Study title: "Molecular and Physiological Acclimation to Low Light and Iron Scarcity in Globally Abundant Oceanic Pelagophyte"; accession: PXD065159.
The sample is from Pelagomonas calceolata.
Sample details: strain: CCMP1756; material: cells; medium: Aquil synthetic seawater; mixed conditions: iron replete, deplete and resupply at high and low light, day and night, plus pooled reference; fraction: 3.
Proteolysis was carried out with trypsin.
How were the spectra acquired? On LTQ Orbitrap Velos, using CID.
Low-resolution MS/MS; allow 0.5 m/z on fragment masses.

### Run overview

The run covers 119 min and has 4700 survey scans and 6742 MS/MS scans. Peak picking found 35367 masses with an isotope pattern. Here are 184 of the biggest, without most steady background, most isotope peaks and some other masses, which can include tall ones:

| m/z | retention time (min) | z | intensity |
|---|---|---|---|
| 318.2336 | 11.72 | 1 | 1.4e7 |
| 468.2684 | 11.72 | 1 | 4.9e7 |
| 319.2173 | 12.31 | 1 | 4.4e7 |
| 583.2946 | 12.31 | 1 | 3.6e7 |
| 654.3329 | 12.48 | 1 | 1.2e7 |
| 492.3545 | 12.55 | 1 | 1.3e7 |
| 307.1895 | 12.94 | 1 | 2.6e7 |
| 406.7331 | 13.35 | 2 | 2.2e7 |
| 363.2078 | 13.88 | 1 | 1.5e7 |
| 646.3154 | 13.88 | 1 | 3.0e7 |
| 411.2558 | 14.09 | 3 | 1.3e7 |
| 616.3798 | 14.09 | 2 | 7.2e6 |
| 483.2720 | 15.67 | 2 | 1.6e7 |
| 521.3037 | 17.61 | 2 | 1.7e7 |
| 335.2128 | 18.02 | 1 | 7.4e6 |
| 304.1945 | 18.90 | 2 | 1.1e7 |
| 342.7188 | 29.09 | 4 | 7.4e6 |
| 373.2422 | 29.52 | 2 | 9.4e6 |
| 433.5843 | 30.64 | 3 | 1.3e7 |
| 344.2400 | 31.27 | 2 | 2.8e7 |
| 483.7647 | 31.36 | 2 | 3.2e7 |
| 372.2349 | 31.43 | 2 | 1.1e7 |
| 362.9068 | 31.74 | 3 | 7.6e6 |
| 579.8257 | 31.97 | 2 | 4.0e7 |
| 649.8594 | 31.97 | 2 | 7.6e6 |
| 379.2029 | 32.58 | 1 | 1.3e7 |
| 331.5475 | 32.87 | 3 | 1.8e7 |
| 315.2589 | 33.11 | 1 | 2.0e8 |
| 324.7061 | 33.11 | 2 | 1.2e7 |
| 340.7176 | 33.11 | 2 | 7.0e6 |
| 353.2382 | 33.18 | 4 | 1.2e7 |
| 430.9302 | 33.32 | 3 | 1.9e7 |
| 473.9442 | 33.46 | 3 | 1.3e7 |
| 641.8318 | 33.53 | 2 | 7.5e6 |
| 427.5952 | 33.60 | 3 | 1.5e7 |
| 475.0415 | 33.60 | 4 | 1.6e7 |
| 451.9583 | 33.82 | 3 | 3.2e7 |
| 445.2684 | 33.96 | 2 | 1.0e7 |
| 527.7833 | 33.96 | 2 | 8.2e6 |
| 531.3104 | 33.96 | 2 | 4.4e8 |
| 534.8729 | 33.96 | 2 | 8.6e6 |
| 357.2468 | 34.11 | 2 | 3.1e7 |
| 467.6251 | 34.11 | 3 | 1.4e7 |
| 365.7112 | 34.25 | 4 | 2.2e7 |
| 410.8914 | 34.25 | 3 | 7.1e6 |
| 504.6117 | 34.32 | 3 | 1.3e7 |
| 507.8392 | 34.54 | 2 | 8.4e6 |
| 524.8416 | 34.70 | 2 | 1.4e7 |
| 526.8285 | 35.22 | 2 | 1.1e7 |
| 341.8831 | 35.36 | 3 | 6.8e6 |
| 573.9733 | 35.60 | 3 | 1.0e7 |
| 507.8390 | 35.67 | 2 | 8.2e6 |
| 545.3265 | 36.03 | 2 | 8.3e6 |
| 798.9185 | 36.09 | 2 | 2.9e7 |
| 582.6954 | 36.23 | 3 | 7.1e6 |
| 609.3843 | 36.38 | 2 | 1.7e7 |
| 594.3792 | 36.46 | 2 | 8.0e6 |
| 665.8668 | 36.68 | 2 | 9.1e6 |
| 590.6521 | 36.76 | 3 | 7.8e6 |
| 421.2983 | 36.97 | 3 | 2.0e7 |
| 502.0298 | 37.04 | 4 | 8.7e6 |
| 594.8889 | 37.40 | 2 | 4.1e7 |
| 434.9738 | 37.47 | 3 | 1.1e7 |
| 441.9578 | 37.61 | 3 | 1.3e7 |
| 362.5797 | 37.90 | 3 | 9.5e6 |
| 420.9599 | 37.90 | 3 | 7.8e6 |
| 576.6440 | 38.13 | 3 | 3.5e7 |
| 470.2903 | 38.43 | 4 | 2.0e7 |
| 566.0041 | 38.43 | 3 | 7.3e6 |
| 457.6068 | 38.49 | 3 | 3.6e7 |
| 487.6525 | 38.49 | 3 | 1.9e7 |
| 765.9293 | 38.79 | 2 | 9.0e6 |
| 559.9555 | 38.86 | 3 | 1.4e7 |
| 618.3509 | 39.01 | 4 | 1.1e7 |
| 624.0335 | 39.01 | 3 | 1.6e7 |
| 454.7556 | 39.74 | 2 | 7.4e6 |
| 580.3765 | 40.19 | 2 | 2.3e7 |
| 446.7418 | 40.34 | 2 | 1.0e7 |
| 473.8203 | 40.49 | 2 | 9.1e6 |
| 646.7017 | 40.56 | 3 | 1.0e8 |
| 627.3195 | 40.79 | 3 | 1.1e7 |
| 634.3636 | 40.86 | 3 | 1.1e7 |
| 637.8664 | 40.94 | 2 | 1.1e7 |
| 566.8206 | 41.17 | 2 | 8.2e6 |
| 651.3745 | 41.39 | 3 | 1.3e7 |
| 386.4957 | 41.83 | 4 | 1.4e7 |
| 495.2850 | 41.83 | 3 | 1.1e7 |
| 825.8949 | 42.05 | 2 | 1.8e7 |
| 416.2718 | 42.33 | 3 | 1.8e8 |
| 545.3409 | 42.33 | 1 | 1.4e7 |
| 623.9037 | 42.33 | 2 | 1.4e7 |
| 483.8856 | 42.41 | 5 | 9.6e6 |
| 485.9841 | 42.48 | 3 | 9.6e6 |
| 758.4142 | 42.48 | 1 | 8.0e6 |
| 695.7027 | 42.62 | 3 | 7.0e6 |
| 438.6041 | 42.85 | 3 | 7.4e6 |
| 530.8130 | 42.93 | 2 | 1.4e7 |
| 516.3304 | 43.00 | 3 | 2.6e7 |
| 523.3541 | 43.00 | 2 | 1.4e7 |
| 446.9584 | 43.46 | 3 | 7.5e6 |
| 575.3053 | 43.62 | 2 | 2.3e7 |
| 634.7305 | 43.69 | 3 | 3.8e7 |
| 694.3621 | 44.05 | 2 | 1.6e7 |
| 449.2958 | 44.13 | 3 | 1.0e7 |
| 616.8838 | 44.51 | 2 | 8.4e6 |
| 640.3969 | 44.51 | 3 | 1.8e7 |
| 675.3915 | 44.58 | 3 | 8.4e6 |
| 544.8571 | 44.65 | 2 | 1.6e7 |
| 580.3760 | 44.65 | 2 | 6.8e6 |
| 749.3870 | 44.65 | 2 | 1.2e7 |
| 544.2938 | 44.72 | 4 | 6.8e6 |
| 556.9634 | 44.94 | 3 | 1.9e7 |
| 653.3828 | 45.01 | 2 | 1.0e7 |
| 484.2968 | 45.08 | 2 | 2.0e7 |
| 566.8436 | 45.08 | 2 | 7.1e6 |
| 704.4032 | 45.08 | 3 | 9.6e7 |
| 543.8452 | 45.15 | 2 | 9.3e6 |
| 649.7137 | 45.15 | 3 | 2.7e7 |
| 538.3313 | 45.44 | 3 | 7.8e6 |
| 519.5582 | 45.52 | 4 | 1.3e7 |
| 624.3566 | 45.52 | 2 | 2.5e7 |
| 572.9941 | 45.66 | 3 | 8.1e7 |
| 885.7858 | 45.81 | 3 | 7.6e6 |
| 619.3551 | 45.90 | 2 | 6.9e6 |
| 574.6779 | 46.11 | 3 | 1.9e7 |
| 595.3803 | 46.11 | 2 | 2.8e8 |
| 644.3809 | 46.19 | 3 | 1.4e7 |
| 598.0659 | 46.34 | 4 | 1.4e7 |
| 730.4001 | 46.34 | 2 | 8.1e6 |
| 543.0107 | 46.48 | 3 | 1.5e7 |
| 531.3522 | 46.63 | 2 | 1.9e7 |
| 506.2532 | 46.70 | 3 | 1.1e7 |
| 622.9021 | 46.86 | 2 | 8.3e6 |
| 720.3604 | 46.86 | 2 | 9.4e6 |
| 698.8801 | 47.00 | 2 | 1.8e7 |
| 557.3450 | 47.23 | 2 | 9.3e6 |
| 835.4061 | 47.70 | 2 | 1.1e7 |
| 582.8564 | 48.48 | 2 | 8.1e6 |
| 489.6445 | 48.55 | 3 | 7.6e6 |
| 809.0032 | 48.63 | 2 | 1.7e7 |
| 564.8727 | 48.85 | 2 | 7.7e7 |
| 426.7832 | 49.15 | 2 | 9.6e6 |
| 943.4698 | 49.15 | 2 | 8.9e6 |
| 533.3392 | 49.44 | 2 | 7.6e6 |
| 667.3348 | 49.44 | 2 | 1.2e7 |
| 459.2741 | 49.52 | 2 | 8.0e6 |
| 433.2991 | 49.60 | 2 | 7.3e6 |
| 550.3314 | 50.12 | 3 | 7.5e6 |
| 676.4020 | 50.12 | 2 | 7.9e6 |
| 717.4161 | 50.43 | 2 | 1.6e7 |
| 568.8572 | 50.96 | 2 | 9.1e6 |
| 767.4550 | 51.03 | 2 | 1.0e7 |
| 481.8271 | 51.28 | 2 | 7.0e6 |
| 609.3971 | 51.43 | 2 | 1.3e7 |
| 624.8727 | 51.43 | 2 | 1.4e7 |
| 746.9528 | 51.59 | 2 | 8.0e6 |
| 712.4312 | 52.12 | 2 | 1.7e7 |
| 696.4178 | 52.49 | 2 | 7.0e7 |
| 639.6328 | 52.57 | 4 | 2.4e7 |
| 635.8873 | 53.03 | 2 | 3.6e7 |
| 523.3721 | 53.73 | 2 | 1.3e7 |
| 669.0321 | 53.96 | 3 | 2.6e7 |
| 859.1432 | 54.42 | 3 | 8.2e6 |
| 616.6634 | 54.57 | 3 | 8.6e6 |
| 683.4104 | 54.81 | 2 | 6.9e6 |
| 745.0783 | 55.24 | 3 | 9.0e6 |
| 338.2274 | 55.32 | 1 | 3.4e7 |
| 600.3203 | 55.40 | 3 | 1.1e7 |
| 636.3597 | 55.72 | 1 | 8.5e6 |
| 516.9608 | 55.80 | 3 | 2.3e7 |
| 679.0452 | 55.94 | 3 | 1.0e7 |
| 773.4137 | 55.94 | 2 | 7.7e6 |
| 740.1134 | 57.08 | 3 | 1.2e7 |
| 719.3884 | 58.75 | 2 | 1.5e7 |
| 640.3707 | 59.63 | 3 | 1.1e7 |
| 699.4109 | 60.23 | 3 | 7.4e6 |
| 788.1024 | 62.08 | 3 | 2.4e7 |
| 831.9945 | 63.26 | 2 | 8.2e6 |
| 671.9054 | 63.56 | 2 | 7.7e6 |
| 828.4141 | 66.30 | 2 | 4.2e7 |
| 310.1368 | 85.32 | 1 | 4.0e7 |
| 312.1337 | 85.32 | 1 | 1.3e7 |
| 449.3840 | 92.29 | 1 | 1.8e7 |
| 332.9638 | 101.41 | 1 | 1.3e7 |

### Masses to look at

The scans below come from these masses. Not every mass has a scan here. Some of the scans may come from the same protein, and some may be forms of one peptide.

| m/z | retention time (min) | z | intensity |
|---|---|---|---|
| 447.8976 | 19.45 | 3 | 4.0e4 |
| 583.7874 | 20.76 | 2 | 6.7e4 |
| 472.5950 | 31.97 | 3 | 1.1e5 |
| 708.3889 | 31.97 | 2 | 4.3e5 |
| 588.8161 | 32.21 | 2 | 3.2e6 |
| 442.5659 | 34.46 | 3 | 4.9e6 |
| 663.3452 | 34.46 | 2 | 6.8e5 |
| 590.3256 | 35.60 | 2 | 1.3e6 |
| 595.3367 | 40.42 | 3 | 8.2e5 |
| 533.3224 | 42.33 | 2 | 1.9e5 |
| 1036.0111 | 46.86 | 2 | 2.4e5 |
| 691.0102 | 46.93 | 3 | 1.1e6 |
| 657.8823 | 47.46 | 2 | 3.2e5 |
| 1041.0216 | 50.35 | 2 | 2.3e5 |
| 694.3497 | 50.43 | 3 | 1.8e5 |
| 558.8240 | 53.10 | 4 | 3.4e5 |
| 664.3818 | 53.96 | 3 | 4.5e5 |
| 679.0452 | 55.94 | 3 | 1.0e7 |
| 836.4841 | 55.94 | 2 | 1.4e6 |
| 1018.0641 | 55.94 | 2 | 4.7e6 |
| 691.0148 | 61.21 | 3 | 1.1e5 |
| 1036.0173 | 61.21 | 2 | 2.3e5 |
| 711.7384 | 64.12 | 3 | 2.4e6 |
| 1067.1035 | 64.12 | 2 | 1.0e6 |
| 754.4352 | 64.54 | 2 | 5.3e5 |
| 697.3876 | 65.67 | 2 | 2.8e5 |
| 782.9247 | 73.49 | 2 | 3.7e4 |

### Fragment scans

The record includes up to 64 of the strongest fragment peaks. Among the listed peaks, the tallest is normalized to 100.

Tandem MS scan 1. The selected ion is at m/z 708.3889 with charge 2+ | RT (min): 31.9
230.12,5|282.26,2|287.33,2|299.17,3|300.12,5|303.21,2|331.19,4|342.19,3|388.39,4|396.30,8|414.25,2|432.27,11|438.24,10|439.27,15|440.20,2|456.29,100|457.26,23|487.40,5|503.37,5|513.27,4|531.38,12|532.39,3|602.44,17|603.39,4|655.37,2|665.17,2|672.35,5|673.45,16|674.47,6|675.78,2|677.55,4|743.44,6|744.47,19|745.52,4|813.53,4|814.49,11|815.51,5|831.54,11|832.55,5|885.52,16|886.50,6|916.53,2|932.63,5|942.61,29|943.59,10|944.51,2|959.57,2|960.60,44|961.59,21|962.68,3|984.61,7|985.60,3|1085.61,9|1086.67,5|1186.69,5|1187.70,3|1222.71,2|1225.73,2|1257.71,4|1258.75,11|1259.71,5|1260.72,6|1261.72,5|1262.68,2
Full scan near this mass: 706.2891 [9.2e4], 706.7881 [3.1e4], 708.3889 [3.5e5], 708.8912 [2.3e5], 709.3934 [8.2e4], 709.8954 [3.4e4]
Possible peptides:
- (+229.16)-TTVAAASEPPSR 99%
Peak assignments:
ion	m/z
y4	456.29
b8	960.60
b8-H2O	942.61
y4 isotope	457.26
b8 isotope	961.59
b6	744.47
b4	602.44
b5	673.45
y9	885.52
y4-NH3	439.27
b3	531.38
b7	831.54
y8	814.49
b2	432.27
b8-H2O isotope	943.59
y4-H2O	438.24
y11	1085.61
y10	984.61
y7	743.44
b5 isotope	674.47
y9 isotope	886.50
b7 isotope	832.55
a8	932.63
y6	672.35
a3	503.37
y11 isotope	1086.67
y8 isotope	815.51
b7-H2O	813.53
b4 isotope	603.39
b1	331.19
b6 isotope	745.52
b3 isotope	532.39
y3-NH3	342.19
y10 isotope	985.60
b2-H2O	414.25
a1	303.21
y4-NH3 isotope	440.20

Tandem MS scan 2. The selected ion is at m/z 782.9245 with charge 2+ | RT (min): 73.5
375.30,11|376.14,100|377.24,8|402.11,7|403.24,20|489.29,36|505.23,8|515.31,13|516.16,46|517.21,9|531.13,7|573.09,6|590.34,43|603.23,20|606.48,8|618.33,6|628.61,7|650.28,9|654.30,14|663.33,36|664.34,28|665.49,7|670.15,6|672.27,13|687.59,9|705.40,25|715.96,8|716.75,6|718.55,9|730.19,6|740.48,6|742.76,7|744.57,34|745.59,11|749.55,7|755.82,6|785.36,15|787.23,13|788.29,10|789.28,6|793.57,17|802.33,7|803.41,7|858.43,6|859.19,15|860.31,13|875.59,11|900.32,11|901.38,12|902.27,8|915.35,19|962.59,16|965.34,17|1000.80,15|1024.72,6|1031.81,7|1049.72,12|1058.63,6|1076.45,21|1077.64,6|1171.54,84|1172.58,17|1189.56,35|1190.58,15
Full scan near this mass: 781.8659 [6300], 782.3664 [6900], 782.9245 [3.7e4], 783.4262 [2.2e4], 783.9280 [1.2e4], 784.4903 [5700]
Possible peptides:
- (+42.01)-SSWLSSLGDTIK(+229.16) 99%
Peak assignments:
ion	m/z
y1	376.14
b11-H2O	1171.54
b4	516.16
y3	590.34
y2	489.29
b11	1189.56
y4	705.40
b10	1076.45
b3	403.24
b5	603.23
b11-H2O isotope	1172.58
y7	962.59
b11 isotope	1190.58
b7-H2O	785.36
b6-H2O	672.27
y6	875.59
b4 isotope	517.21
y11++	718.55
y1 isotope	377.24
y6-NH3	858.43
b10 isotope	1077.64

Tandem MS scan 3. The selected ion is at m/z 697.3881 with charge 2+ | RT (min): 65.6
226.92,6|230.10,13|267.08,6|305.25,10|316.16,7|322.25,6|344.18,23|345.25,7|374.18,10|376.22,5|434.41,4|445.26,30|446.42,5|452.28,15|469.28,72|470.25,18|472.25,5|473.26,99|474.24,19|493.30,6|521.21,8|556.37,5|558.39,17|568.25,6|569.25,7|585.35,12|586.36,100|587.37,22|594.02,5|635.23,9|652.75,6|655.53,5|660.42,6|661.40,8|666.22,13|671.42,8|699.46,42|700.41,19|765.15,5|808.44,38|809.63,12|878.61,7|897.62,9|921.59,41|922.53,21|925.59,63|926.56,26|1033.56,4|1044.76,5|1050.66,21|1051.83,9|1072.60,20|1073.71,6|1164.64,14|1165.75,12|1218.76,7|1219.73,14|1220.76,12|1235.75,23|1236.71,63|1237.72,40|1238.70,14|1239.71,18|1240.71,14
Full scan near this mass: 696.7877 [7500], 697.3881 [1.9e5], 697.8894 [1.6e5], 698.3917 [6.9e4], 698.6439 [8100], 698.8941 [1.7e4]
Possible peptides:
- (+229.16)-NEILPEFFR 99%
Peak assignments:
ion	m/z
b3	586.36
b2	473.26
y3	469.28
b6	925.59
b4	699.46
y7	921.59
y6	808.44
a2	445.26
b6 isotope	926.56
b1	344.18
b3 isotope	587.37
y8	1050.66
y7 isotope	922.53
b7	1072.60
b4 isotope	700.41
b2 isotope	474.24
y3 isotope	470.25
a3	558.39
y3-NH3 or y7-H2O++	452.28
b8	1219.73
b8 isotope	1220.76
y6 isotope	809.63
y2-NH3	305.25
y8 isotope	1051.83
a4	671.42
b3-NH3	569.25
a1	316.16
b7 isotope	1073.71
y2	322.25
b3-H2O	568.25
y8-NH3	1033.56

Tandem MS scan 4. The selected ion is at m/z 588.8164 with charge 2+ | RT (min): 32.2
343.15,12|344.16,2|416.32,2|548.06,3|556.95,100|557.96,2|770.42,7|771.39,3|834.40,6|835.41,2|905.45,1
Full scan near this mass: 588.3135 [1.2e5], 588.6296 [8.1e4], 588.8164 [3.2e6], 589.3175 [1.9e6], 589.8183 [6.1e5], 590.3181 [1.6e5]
Possible peptides:
- (+229.16)-TIM(+15.99)GADAPR 65%
- other 35%
Peak assignments:
ion	m/z
y3	343.15
b6	834.40
b6 isotope	835.41
a2	416.32
b7	905.45

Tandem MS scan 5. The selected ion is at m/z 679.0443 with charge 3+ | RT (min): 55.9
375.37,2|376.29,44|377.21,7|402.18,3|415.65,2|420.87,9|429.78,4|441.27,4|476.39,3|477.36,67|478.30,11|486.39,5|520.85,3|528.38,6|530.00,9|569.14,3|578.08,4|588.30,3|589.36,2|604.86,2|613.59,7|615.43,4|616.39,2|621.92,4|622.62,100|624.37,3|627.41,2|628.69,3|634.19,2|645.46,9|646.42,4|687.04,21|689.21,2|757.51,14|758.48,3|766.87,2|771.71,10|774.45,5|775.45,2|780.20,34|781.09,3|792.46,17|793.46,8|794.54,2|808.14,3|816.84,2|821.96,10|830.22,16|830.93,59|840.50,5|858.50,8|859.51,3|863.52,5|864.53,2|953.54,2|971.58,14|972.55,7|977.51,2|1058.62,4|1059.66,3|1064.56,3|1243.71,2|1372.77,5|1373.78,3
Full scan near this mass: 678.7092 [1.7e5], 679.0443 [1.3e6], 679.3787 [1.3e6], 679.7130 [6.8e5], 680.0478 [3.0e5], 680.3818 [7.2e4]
Possible peptides:
- (+229.16)-QGLSAATLSNAEWTK(+229.16) 99%
Peak assignments:
ion	m/z
b11++	622.62
y2	477.36
y1	376.29
b13++	780.20
b12++	687.04
y4	792.46
b6	757.51
b8	971.58
y2 isotope	478.30
y3-H2O	645.46
b9++	530.00
b7-H2O++	420.87
b7	858.50
y4 isotope	793.46
y1 isotope	377.21
b8 isotope	972.55
b3	528.38
b8++	486.39
b12	1372.77
b7-H2O	840.50
y4-H2O	774.45
y5	863.52
b9	1058.62
b7++	429.78
b4	615.43
b9-H2O++	520.85
b12 isotope	1373.78
b6 isotope	758.48
b7 isotope	859.51
y7	1064.56
b9 isotope	1059.66
b11	1243.71
y5 isotope	864.53
y6	977.51

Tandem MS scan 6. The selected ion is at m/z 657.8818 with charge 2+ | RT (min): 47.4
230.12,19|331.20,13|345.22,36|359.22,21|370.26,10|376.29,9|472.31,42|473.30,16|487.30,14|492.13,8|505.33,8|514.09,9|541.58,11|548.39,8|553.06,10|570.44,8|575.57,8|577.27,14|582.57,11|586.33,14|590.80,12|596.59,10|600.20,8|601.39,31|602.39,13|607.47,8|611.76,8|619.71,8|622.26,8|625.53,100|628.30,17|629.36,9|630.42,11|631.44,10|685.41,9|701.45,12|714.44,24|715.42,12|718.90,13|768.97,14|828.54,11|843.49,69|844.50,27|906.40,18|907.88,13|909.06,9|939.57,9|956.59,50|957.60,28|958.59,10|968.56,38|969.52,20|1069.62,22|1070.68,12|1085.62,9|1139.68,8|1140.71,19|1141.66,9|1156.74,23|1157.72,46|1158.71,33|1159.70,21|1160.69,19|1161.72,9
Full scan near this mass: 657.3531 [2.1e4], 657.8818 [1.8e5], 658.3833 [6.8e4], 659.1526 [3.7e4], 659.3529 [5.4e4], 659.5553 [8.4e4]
Possible peptides:
- (+229.16)-EQNLEIIAR 99%
Peak assignments:
ion	m/z
b5	843.49
y8	956.59
y4	472.31
y5	601.39
y8 isotope	957.60
b5 isotope	844.50
y6 or b4	714.44
b7	1069.62
b1 or y3	359.22
b8	1140.71
y4 isotope	473.30
b2	487.30
y5 isotope	602.39
a1	331.20
b7 isotope	1070.68
y7	828.54
b8 isotope	1141.66
b6-NH3 or y8-NH3	939.57

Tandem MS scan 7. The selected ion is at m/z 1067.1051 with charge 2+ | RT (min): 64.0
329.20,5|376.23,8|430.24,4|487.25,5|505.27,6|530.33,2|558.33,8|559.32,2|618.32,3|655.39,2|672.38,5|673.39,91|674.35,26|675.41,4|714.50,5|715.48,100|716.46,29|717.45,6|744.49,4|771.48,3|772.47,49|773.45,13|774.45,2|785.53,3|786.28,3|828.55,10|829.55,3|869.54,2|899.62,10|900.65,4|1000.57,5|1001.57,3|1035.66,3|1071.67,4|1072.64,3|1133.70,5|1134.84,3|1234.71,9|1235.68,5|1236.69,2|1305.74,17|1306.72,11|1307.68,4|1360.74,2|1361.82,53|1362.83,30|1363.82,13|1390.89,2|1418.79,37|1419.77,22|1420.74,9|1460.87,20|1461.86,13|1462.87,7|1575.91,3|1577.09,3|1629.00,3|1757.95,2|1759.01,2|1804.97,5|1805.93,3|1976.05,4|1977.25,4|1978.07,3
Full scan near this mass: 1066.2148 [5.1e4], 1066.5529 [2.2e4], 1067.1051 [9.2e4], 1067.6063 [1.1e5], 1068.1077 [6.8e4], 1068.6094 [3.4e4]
Possible peptides:
- (+229.16)-VTGADVPMAYAIPLEK(+229.16) 99%
Peak assignments:
ion	m/z
y4	715.48
b5	673.39
y10	1361.82
b6	772.47
b12	1418.79
y10 isotope	1362.83
y4 isotope	716.46
b5 isotope	674.35
b12 isotope	1419.77
y11	1460.87
b11	1305.74
y11 isotope	1461.86
b6 isotope	773.45
b11 isotope	1306.72
y5	828.55
y6	899.62
b10	1234.71
y1	376.23
b4	558.33
y2	505.27
b8	1000.57
b10 isotope	1235.68
y8	1133.70
y10-H2O++	672.38
y15	1804.97
b1	329.20
a6	744.49
y6 isotope	900.65
b9	1071.67
b2	430.24
y15 isotope	1805.93
y12 isotope	1577.09
y5 isotope	829.55
y3	618.32
y12	1575.91
b8 isotope	1001.57
y8 isotope	1134.84
b9 isotope	1072.64
b15	1757.95
b7	869.54
a4	530.33
b15 isotope	1759.01
b4 isotope	559.32
b5-H2O	655.39

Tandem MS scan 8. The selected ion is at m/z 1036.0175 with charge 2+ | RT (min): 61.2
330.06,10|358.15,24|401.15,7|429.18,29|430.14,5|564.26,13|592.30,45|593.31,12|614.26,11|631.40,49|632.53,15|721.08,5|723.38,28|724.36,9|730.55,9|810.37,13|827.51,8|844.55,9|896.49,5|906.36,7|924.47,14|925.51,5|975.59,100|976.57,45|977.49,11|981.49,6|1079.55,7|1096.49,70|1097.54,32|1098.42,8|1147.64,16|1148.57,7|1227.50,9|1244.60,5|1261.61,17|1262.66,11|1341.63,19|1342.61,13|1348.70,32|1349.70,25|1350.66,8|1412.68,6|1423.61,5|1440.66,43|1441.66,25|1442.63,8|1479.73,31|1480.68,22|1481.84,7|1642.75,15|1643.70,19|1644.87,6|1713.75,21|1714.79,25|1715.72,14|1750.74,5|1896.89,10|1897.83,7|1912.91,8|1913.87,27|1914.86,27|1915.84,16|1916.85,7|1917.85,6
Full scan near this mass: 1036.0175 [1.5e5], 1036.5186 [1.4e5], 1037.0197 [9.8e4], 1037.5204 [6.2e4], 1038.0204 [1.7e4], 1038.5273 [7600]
Possible peptides:
- (+229.16)-QAYMSNGDMNVPIVFR 99%
Peak assignments:
ion	m/z
y8	975.59
b8	1096.49
y5	631.40
b3	592.30
y8 isotope	976.57
b11	1440.66
b8 isotope	1097.54
y12	1348.70
y13	1479.73
b2	429.18
b4	723.38
y15 isotope	1714.79
b11 isotope	1441.66
y12 isotope	1349.70
b1	358.15
y13 isotope	1480.68
y15	1713.75
b10	1341.63
y14 isotope	1643.70
y11	1261.61
y10	1147.64
y14	1642.75
y5 isotope	632.53
b6	924.47
a3	564.26
b10 isotope	1342.61
b5	810.37
b3 isotope	593.31
y11 isotope	1262.66
b15	1896.89
b4 isotope	724.36
y6	730.55
y7	844.55
b9	1227.50
y7-NH3	827.51
a2	401.15
b6-H2O	906.36
b15 isotope	1897.83
y10 isotope	1148.57
b8-NH3	1079.55
b7	981.49
a11	1412.68
b6 isotope	925.51
y11-NH3	1244.60
b2 isotope	430.14
a6	896.49
b11-NH3	1423.61

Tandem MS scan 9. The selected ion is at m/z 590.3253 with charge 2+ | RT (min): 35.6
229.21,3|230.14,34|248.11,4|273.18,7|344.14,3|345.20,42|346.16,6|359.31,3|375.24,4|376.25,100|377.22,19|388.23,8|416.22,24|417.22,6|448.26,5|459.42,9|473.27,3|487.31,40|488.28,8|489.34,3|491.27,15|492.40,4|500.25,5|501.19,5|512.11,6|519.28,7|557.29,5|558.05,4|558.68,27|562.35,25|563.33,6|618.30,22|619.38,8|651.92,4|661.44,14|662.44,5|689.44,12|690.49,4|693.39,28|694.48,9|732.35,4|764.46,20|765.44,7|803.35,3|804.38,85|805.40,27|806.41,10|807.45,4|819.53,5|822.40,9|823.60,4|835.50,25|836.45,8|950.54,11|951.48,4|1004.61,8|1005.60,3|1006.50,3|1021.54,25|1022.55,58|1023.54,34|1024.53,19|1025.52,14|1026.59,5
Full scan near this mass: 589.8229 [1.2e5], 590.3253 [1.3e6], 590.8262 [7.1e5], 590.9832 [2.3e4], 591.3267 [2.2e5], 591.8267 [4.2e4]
Possible peptides:
- (+229.16)-DAAMADK(+229.16) 99%
Peak assignments:
ion	m/z
y1	376.25
b6	804.38
b1	345.20
b3	487.31
y4	693.39
b6 isotope	805.40
y6	835.50
y3	562.35
b2	416.22
b4	618.30
y5	764.46
y1 isotope	377.22
y2	491.27
b5	689.44
a3	459.42
y4 isotope	694.48
y6 isotope	836.45
b3 isotope	488.28
a2	388.23
b4 isotope	619.38
y5 isotope	765.44
b2 isotope	417.22
y3 isotope	563.33
b5 isotope	690.49
y2 isotope	492.40
y2-H2O	473.27
y1-NH3	359.31

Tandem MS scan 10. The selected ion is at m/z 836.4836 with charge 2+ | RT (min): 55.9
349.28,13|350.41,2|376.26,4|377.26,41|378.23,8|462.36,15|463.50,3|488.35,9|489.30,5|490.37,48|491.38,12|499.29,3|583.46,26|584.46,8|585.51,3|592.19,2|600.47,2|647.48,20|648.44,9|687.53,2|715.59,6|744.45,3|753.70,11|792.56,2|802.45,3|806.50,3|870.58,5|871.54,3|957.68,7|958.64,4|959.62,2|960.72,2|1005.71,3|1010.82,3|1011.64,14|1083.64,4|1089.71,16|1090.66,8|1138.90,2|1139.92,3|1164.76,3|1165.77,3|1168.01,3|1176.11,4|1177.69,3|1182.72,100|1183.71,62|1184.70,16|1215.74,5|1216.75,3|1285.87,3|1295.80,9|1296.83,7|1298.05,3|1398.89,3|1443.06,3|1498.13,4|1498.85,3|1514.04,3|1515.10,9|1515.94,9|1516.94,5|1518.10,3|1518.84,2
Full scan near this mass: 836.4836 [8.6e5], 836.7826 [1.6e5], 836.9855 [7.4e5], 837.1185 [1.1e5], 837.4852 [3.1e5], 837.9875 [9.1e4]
Possible peptides:
- (+229.16)-FIPQSGTEPVLVR 99%
Peak assignments:
ion	m/z
y11	1182.72
y11 isotope	1183.71
b2	490.37
b1	377.26
y5	583.46
b8	1089.71
a2	462.36
a1	349.28
b2 isotope	491.38
y12	1295.80
b1 isotope	378.23
b8 isotope	1090.66
y5 isotope	584.46
y9	957.68
y12 isotope	1296.83
b4	715.59
y8	870.58
y9 isotope	958.64
b5	802.45
y11-NH3	1165.77
b10	1285.87
y11-H2O	1164.76
b11	1398.89
y8 isotope	871.54
b7	960.72
a4	687.53

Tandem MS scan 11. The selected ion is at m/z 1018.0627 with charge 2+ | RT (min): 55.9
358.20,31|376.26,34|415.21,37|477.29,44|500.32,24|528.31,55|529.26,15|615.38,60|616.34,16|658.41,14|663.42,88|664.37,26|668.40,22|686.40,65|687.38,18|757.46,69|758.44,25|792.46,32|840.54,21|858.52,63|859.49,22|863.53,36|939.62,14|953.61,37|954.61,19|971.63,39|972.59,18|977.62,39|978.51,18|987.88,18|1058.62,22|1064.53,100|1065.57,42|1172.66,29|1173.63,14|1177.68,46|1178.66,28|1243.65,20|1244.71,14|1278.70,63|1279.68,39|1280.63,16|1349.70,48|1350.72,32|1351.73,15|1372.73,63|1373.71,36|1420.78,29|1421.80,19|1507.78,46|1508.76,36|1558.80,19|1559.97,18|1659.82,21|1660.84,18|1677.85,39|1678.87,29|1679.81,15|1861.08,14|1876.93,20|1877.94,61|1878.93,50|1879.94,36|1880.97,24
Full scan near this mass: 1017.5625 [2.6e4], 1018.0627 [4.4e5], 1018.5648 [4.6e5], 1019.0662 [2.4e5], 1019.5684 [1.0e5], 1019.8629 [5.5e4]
The same neutral mass as scan 5, in a different charge state and at about the same time. Shared peaks include that scan's b11, b12, y1, y2, y4, y5, y6 and y7.
Possible peptides:
- (+229.16)-QGLSAATLSNAEWTK(+229.16) 99%
Peak assignments:
ion	m/z
y7	1064.53
y3	663.42
b6	757.46
b5	686.40
y9	1278.70
b12	1372.73
b7	858.52
b4	615.38
b3	528.31
y10	1349.70
y8	1177.68
y12	1507.78
y2	477.29
y7 isotope	1065.57
y9 isotope	1279.68
y6	977.62
b8	971.63
y14	1677.85
b2	415.21
b8-H2O	953.61
b12 isotope	1373.71
y12 isotope	1508.76
y5	863.53
y1	376.26
y10 isotope	1350.72
y4	792.46
b1	358.20
y14 isotope	1678.87
y11	1420.78
b10	1172.66
y8 isotope	1178.66
y3 isotope	664.37
b6 isotope	758.44
a3	500.32
b9	1058.62
b7 isotope	859.49
b5-H2O	668.40
b7-H2O	840.54
b14	1659.82
b11	1243.65
b8-H2O isotope	954.61
b13	1558.80
y11 isotope	1421.80
b8 isotope	972.59
y6 isotope	978.51
b5 isotope	687.38
b13 isotope	1559.97
b4 isotope	616.34
b3 isotope	529.26
a5	658.41
b10 isotope	1173.63
b11 isotope	1244.71

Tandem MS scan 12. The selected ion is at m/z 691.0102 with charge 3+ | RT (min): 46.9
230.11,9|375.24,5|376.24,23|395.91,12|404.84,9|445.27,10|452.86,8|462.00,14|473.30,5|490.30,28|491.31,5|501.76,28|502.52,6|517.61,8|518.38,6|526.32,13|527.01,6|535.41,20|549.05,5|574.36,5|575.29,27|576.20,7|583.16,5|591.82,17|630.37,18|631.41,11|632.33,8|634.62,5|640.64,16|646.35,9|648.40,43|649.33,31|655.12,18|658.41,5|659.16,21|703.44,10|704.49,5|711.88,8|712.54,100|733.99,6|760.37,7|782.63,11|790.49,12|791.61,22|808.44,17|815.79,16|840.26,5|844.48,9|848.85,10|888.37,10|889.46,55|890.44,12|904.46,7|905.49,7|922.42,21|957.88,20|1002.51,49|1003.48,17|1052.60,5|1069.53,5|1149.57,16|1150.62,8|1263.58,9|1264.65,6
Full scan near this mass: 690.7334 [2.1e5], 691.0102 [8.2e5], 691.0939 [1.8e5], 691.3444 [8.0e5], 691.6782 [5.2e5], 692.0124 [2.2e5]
Possible peptides:
- (+229.16)-ESEAGGEIFNC(+57.02)GTNK(+229.16) 99%
Peak assignments:
ion	m/z
b11++	712.54
b7	889.46
b8	1002.51
y4	648.40
y2	490.30
b8++	501.76
b3	575.29
y1	376.24
b13++	791.61
y6	922.42
y7++	535.41
y4-H2O	630.37
b8 isotope	1003.48
y5	808.44
y8++	591.82
b9	1149.57
y6++	462.00
y7-H2O++	526.32
b7 isotope	890.44
y5-H2O	790.49
b14++	848.85
b7++	445.27
b5 or b11-H2O++	703.44
b4	646.35
y5++	404.84
b10	1263.58
b9 isotope	1150.62
b3 isotope	576.20
y6-H2O	904.46
b6	760.37
b10 isotope	1264.65
y2-NH3	473.30
y7	1069.53
y2 isotope	491.31
y3-NH3	574.36
y7-NH3	1052.60

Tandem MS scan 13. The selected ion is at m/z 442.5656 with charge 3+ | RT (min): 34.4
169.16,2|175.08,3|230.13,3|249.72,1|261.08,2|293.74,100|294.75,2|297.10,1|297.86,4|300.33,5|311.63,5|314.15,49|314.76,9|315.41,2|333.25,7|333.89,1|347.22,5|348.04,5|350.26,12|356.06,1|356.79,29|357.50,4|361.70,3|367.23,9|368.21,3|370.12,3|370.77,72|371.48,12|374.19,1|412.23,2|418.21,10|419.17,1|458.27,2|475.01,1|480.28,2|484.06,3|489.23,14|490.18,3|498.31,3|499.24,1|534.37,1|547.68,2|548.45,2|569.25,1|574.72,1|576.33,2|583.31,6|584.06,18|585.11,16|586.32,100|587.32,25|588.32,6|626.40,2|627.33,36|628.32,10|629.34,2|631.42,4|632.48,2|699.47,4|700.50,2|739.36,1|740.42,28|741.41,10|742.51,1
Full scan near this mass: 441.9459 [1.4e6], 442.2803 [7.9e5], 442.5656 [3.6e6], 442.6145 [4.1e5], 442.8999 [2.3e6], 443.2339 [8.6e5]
Possible peptides:
- (+229.16)-HMEIPAQDR 99%
Peak assignments:
ion	m/z
y5	586.32
y5++	293.74
b4++	370.77
b3++	314.15
b3	627.33
b4	740.42
y5 isotope	587.32
y4	489.23
y6++	350.26
b4 isotope	741.41
y3	418.21
b3 isotope	628.32
b1	367.23
y6	699.47
b1 isotope	368.21
y4 isotope	490.18
b2	498.31
y1	175.08
b8++	576.33
y6 isotope	700.50
y3 isotope	419.17
b2 isotope	499.24

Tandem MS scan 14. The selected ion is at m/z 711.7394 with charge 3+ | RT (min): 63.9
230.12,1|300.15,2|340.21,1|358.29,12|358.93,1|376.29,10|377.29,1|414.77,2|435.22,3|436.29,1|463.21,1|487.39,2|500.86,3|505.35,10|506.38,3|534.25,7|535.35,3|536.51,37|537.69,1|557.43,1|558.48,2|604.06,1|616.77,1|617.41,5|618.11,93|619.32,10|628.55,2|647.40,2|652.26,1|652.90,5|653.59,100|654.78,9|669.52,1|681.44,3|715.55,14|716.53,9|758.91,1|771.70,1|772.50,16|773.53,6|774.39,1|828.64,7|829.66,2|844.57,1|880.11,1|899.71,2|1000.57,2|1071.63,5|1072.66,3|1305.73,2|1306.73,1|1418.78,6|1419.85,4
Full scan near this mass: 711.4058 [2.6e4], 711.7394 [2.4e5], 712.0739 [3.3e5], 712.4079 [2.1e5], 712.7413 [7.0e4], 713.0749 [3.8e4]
The same neutral mass as scan 7, in a different charge state and at about the same time. The peaks in common include scan 7's b9, b11, b12, y1, y2, y4, y5 and y6.
Possible peptides:
- (+229.16)-VTGADVPMAYAIPLEK(+229.16) 99%
Peak assignments:
ion	m/z
b11++	653.59
b10++	618.11
b9++	536.51
b6	772.50
y4	715.55
y1-H2O or y4++	358.29
y2	505.35
y1	376.29
y4 isotope	716.53
y5	828.64
b6 isotope	773.53
b12	1418.78
b9	1071.63
b12 isotope	1419.85
b8++	500.86
b9 isotope	1072.66
y2 isotope	506.38
y10++	681.44
y5 isotope	829.66
b4	558.48
y6	899.71
b11	1305.73
b8	1000.57
y1 isotope	377.29
b11 isotope	1306.73

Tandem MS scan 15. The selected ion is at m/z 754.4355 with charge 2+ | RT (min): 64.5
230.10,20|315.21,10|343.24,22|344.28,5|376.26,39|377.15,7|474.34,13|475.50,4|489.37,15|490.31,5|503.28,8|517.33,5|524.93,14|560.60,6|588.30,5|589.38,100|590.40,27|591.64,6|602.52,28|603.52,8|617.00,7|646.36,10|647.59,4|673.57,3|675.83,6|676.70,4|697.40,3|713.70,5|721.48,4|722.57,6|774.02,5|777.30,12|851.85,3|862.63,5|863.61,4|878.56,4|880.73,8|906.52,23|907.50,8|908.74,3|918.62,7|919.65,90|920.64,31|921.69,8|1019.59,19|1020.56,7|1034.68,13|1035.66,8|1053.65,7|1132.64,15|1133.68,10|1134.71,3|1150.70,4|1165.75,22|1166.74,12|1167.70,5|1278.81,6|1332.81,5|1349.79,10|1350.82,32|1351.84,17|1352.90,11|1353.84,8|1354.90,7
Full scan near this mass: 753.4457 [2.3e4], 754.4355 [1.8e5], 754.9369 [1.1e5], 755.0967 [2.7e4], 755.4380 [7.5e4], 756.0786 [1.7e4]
Possible peptides:
- (+229.16)-IMDGMELIK(+229.16) 99%
Peak assignments:
ion	m/z
b3	589.38
y6	919.65
y1	376.26
y6 isotope	920.64
y3	602.52
b3 isotope	590.40
b6	906.52
b1	343.24
y8	1165.75
b7	1019.59
y2	489.37
b8	1132.64
y7	1034.68
b2	474.34
y8 isotope	1166.74
b5	777.30
b4	646.36
a1	315.21
b8 isotope	1133.68
b6 isotope	907.50
y7 isotope	1035.66
y3 isotope	603.52
y1 isotope	377.15
b7 isotope	1020.56
y5	862.63
y2 isotope	490.31
a6	878.56
b2 isotope	475.50

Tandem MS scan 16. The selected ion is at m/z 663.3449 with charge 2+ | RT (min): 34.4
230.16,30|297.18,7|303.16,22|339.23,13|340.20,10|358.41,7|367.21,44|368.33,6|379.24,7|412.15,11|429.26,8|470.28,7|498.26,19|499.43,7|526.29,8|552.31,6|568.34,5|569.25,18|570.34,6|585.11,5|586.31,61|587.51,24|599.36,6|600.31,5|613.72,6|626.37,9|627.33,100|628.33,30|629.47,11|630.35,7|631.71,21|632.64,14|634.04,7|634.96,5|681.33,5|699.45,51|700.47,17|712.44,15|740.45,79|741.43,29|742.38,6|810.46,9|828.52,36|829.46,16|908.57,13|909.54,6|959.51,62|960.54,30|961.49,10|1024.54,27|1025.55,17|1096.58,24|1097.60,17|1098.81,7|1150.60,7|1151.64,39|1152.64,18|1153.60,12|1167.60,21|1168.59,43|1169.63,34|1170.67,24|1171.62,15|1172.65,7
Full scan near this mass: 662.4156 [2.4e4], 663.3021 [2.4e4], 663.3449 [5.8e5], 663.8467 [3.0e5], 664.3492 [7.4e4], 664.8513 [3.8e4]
The same neutral mass as scan 13, in a different charge state and at about the same time. Recurring here: scan 13's b1, b2, b3, b4, y5 and y6.
Possible peptides:
- (+229.16)-HMEIPAQDR 99%
Peak assignments:
ion	m/z
b3	627.33
b4	740.45
y8	959.51
y5	586.31
y6	699.45
b1	367.21
b8	1151.64
y7	828.52
y8 isotope	960.54
b3 isotope	628.33
b4 isotope	741.43
b2	498.26
y5-NH3	569.25
b8 isotope	1152.64
y6 isotope	700.47
y7 isotope	829.46
a4	712.44
a1	339.23
b6	908.57
y7-H2O	810.46
b2 isotope	499.43
a2	470.28
b6 isotope	909.54
y5-NH3 isotope	570.34
b1 isotope	368.33
a3	599.36
y6-H2O	681.33
y5-H2O	568.34

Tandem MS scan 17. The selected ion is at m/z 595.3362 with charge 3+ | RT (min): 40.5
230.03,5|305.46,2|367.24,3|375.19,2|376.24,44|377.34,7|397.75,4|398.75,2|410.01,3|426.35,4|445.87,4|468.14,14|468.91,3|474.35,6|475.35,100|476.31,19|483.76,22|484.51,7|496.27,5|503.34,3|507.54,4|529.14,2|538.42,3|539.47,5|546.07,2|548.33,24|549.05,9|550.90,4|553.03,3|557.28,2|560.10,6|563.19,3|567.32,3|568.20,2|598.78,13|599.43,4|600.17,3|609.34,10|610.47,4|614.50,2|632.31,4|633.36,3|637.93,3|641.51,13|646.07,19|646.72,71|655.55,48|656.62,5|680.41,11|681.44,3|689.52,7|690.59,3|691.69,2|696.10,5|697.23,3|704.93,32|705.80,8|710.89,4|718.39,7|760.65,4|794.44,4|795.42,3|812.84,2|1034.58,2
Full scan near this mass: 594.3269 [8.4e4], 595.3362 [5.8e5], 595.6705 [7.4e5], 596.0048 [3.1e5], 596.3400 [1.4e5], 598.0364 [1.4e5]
Possible peptides:
- (+229.16)-HEIANGDETLVK(+229.16) 99%
Peak assignments:
ion	m/z
y2	475.35
b10++	655.55
y1	376.24
b11++	704.93
b8++	548.33
b7++	483.76
y2 isotope	476.31
a2	468.14
b9++	598.78
b4	680.41
b3	609.34
y4	689.52
y1 isotope	377.34
b2	496.27
b3 isotope	610.47
b5	794.44
b5++	397.75
b6++	426.35
y4 isotope	690.59
b4 isotope	681.44
b1	367.24
b5 isotope	795.42

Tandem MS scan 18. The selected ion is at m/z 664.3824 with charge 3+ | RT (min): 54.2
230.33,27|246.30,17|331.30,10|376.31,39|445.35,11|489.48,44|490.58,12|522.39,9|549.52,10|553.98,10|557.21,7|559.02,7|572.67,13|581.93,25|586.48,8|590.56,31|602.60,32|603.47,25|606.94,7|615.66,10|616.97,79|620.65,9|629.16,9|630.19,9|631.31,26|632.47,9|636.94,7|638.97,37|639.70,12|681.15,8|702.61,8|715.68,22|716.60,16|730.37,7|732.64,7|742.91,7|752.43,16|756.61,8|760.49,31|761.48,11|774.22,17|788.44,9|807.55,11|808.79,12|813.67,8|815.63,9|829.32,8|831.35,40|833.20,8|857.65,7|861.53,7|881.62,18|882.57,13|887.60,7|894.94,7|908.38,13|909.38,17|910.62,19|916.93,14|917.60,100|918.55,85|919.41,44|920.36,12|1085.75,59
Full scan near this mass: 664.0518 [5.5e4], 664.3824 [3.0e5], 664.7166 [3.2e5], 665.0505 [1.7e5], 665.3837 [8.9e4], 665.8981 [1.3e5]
Possible peptides:
- (+229.16)-TNWETSGRDLILK(+229.16) 98%
Peak assignments:
ion	m/z
y2	489.48
y12++	831.35
y1	376.31
b9++	638.97
y3	602.60
b4	760.49
b3	631.31
y4	715.68
y11++	774.22
b12++	808.79
y2 isotope	490.58
b4 isotope	761.48
b2	445.35
b1	331.30
b3 isotope	632.47
y7++	522.39
y10++	681.15
y5-NH3	813.67
b11-H2O++	742.91
b5	861.53

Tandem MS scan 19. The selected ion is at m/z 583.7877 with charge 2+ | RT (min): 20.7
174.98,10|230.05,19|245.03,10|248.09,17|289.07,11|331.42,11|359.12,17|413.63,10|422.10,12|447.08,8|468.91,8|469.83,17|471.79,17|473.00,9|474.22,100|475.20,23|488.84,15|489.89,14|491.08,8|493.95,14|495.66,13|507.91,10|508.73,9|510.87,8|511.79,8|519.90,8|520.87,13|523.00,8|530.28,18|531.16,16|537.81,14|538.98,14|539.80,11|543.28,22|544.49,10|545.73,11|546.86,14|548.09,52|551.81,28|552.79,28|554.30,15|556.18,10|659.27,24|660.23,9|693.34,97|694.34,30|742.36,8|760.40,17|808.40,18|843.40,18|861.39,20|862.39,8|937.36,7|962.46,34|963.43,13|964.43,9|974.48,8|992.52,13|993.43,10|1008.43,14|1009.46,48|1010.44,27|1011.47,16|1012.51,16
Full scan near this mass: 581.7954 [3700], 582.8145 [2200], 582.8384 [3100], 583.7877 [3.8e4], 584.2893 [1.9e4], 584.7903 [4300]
Possible peptides:
- (+229.16)-EDGQTTMR 95%
Peak assignments:
ion	m/z
b2	474.22
y6	693.34
y6 isotope	694.34
b4	659.27
b2 isotope	475.20
b6	861.39
b6-H2O	843.40
y7	808.40
b1	359.12
b5	760.40
b7	992.52
y2-NH3	289.07
b7 isotope	993.43
y1	174.98
b4 isotope	660.23
b7-H2O	974.48
b5-H2O	742.36
b6 isotope	862.39

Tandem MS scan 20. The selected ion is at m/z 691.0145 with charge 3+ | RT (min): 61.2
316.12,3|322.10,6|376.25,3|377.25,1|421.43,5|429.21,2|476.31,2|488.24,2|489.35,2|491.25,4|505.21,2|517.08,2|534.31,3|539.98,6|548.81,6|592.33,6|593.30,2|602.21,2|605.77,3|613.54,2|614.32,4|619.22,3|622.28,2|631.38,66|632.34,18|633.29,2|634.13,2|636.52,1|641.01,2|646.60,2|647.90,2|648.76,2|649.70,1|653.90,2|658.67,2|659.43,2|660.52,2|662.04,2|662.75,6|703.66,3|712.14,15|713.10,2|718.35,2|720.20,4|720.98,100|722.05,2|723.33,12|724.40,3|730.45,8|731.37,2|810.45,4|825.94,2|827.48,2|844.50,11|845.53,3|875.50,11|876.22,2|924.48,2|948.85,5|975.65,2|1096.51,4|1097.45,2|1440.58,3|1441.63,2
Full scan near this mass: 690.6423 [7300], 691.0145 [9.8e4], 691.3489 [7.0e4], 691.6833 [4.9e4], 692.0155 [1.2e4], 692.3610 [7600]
Same neutral mass as scan 8, in a different charge state and at about the same time. Shared peaks include that scan's b4, b5, b6, b8, b11, y5, y6 and y7.
Possible peptides:
- (+229.16)-QAYMSNGDMNVPIVFR 99%
Peak assignments:
ion	m/z
b11++	720.98
y5	631.38
y5 isotope	632.34
b11-H2O++	712.14
b4	723.33
y7	844.50
b14++	875.50
y6	730.45
b3	592.33
y2	322.10
b8++	548.81
b8	1096.51
b5	810.45
y5++	316.12
y4	534.31
y7 isotope	845.53
b11	1440.58
b4 isotope	724.40
b3 isotope	593.30
b13++	825.94
b2	429.21
b11 isotope	1441.63
y6 isotope	731.37
b8 isotope	1097.45
b6	924.48

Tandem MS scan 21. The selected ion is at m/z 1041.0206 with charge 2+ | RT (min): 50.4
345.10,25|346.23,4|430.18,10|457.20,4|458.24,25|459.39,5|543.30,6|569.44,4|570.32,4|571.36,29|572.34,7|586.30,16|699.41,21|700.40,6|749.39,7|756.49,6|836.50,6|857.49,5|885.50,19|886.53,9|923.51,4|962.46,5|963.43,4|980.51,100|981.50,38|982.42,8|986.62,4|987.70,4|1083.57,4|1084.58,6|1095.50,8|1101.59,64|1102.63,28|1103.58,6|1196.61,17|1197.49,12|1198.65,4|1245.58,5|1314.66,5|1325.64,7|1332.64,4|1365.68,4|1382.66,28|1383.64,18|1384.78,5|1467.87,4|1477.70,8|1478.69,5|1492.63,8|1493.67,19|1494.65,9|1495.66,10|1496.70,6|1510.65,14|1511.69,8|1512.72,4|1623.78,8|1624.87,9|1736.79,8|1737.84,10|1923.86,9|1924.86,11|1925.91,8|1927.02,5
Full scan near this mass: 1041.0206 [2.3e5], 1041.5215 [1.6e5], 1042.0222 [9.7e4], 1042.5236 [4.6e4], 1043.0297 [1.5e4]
Possible peptides:
- (+229.16)-DLIQGETDGSSYPSGGLR 99%
Peak assignments:
ion	m/z
y10	980.51
b8	1101.59
y10 isotope	981.50
b3	571.36
b8 isotope	1102.63
y14	1382.66
b1 or y3	345.10
b2	458.24
b4	699.41
y15-NH3	1493.67
b6	885.50
y14 isotope	1383.64
y12	1196.61
y6	586.30
y15	1510.65
y12 isotope	1197.49
b12	1495.66
a2	430.18
y15-NH3 isotope	1494.65
b6 isotope	886.53
y16 isotope	1624.87
y11	1095.50
y15 isotope	1511.69
y15-H2O	1492.63
y17 or b15	1736.79
y16	1623.78
b12-H2O	1477.70
y7	749.39
b3 isotope	572.34
y13	1325.64
b8-NH3	1084.58
y8	836.50
a3	543.30
b5	756.49
b12 isotope	1496.70
b4 isotope	700.40
b10	1245.58
b2 isotope	459.39
b11-H2O	1314.66
y10-H2O	962.46
a6	857.49
y6-NH3	569.44
b8-H2O	1083.57
y9	923.51
b11	1332.64
b7	986.62
y14-NH3	1365.68

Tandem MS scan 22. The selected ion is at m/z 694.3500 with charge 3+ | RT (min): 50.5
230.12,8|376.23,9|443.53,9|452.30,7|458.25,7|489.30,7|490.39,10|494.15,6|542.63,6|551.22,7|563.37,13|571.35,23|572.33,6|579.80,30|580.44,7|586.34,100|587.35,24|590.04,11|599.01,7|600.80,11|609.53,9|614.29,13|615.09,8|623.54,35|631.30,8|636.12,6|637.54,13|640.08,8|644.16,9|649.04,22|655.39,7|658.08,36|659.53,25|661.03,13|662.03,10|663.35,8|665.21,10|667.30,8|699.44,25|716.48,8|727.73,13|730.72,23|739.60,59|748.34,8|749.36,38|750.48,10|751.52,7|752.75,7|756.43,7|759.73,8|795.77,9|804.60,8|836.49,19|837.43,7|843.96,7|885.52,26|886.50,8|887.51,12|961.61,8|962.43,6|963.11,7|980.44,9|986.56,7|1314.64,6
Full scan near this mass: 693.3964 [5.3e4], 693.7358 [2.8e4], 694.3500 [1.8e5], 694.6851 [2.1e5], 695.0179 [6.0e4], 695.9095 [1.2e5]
The same neutral mass as scan 21, at another charge and at about the same time. Shared peaks include scan 21's b4, b5, b6, b7, y6, y7, y8 and y10.
Possible peptides:
- (+229.16)-DLIQGETDGSSYPSGGLR 99%
Peak assignments:
ion	m/z
y6	586.34
b12-H2O++	739.60
y7	749.36
b11-H2O++	658.08
b10++	623.54
b9++	579.80
b6	885.52
b4	699.44
y6 isotope	587.35
b3	571.35
y8	836.49
b10-H2O++	614.29
y7 isotope	750.48
y10	980.44
b6 isotope	886.50
y13++	663.35
b12++	748.34
y12++	599.01
y5	489.30
y8 isotope	837.43
b2	458.25
b5	756.43
b7	986.56
b3 isotope	572.33
b11-H2O	1314.64

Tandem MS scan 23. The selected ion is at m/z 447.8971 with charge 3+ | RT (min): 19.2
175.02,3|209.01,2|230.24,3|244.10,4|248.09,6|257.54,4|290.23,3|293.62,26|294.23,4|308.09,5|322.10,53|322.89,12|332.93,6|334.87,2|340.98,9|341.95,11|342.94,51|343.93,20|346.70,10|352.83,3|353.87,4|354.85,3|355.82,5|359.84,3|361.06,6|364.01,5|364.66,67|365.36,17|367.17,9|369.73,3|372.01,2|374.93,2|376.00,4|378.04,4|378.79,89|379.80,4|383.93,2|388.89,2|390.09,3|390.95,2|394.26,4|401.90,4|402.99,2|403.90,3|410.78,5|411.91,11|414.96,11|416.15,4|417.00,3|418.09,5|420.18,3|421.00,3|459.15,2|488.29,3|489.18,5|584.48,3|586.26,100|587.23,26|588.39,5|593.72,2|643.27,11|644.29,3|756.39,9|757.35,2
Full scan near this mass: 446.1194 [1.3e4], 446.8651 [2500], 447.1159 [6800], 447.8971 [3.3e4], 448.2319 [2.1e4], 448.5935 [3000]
Against scan 16, the neutral mass is about 15.99 Da heavier. The peaks in common include scan 16's b1 and y5. Shifted by that mass: scan 16's b3 to 643.27, b4 to 756.39.
Possible peptides:
- (+229.16)-HM(+15.99)EIPAQDR 99%
Peak assignments:
ion	m/z
y5	586.26
b4++	378.79
b3++	322.10
y5++	293.62
y5 isotope	587.23
y7++	414.96
b3	643.27
b4	756.39
b1	367.17
y4	489.18
y8++	488.29
y1	175.02
b3 isotope	644.29
b4 isotope	757.35

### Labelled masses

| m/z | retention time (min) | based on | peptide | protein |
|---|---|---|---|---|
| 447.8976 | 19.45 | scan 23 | (+229.16)-HM(+15.99)EIPAQDR | GS catalytic domain-containing protein (A0A8J2S3P4) |
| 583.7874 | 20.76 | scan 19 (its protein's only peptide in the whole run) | (+229.16)-EDGQTTMR | Uncharacterized protein (A0A7S3ZTK7) (rests on one peptide) |
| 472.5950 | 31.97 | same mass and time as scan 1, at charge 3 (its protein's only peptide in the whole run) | (+229.16)-TTVAAASEPPSR | H(+)-exporting diphosphatase (A0A6S8U5E6) (rests on one peptide) |
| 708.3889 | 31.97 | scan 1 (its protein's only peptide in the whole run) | (+229.16)-TTVAAASEPPSR | H(+)-exporting diphosphatase (A0A6S8U5E6) (rests on one peptide) |
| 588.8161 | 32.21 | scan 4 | (+229.16)-TIM(+15.99)GADAPR (uncertain) | GS catalytic domain-containing protein (A0A8J2S3P4), if the peptide is right |
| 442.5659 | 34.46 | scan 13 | (+229.16)-HMEIPAQDR | GS catalytic domain-containing protein (A0A8J2S3P4) |
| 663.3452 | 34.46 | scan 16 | (+229.16)-HMEIPAQDR | GS catalytic domain-containing protein (A0A8J2S3P4) |
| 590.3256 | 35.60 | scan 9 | (+229.16)-DAAMADK(+229.16) | GS catalytic domain-containing protein (A0A8J2S3P4) |
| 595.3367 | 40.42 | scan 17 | (+229.16)-HEIANGDETLVK(+229.16) | Prolyl endopeptidase (A0A8J2SMU2) |
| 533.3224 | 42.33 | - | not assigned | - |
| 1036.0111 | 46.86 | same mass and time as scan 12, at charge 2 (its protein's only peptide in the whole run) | (+229.16)-ESEAGGEIFNC(+57.02)GTNK(+229.16) | NAD-dependent epimerase/dehydratase domain-containing protein (A0A8J2SG81) (rests on one peptide) |
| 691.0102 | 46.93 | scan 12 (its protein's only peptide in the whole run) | (+229.16)-ESEAGGEIFNC(+57.02)GTNK(+229.16) | NAD-dependent epimerase/dehydratase domain-containing protein (A0A8J2SG81) (rests on one peptide) |
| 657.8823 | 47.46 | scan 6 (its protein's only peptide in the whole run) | (+229.16)-EQNLEIIAR | Histone deacetylase domain-containing protein (A0A7S4A3M2) (rests on one peptide) |
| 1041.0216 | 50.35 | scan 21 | (+229.16)-DLIQGETDGSSYPSGGLR | GS catalytic domain-containing protein (A0A8J2S3P4) |
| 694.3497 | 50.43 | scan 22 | (+229.16)-DLIQGETDGSSYPSGGLR | GS catalytic domain-containing protein (A0A8J2S3P4) |
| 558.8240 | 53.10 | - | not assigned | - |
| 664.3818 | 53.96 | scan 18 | (+229.16)-TNWETSGRDLILK(+229.16) | Serine aminopeptidase S33 domain-containing protein (A0A7S4E1S8) |
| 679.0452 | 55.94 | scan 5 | (+229.16)-QGLSAATLSNAEWTK(+229.16) | GS catalytic domain-containing protein (A0A8J2S3P4) |
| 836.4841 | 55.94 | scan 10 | (+229.16)-FIPQSGTEPVLVR | Prolyl endopeptidase (A0A8J2SMU2) |
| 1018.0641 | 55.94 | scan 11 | (+229.16)-QGLSAATLSNAEWTK(+229.16) | GS catalytic domain-containing protein (A0A8J2S3P4) |
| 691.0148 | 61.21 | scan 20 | (+229.16)-QAYMSNGDMNVPIVFR | Pyruvate dehydrogenase E1 component subunit beta (A0A7S4E516) |
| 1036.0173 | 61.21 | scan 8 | (+229.16)-QAYMSNGDMNVPIVFR | Pyruvate dehydrogenase E1 component subunit beta (A0A7S4E516) |
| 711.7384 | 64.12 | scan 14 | (+229.16)-VTGADVPMAYAIPLEK(+229.16) | Pyruvate dehydrogenase E1 component subunit beta (A0A7S4E516) |
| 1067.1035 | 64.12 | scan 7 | (+229.16)-VTGADVPMAYAIPLEK(+229.16) | Pyruvate dehydrogenase E1 component subunit beta (A0A7S4E516) |
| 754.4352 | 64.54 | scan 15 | (+229.16)-IMDGMELIK(+229.16) | Serine aminopeptidase S33 domain-containing protein (A0A7S4E1S8) |
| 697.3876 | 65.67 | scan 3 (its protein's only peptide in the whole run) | (+229.16)-NEILPEFFR | TOG domain-containing protein (A0A7S3ZMT2) (rests on one peptide) |
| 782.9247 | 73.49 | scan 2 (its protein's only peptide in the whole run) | (+42.01)-SSWLSSLGDTIK(+229.16) | PDZ domain-containing protein (A0A6S8RT44) (rests on one peptide) |

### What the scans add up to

- Scans 5, 9, 11, 13, 16, 21, 22 and 23: 4 peptides of GS catalytic domain-containing protein (PECAL_1P07940, A0A8J2S3P4). These scans cover residues 48-69, 127-144 and 456-464 of its 711 residues. Scan 4 may belong here too.
- Scans 7, 8, 14 and 20: 2 peptides of Pyruvate dehydrogenase E1 component subunit beta (PCAL00307_LOCUS6309, A0A7S4E516). These scans cover residues 126-141 and 321-336 of its 361 residues.
- Scans 10 and 17: 2 peptides of Prolyl endopeptidase (PECAL_3P07890, A0A8J2SMU2). These scans cover residues 296-308 and 704-715 of its 750 residues.
- Scans 15 and 18: 2 peptides of Serine aminopeptidase S33 domain-containing protein (PCAL00307_LOCUS389, A0A7S4E1S8). These scans cover residues 44-56 and 204-212 of its 317 residues.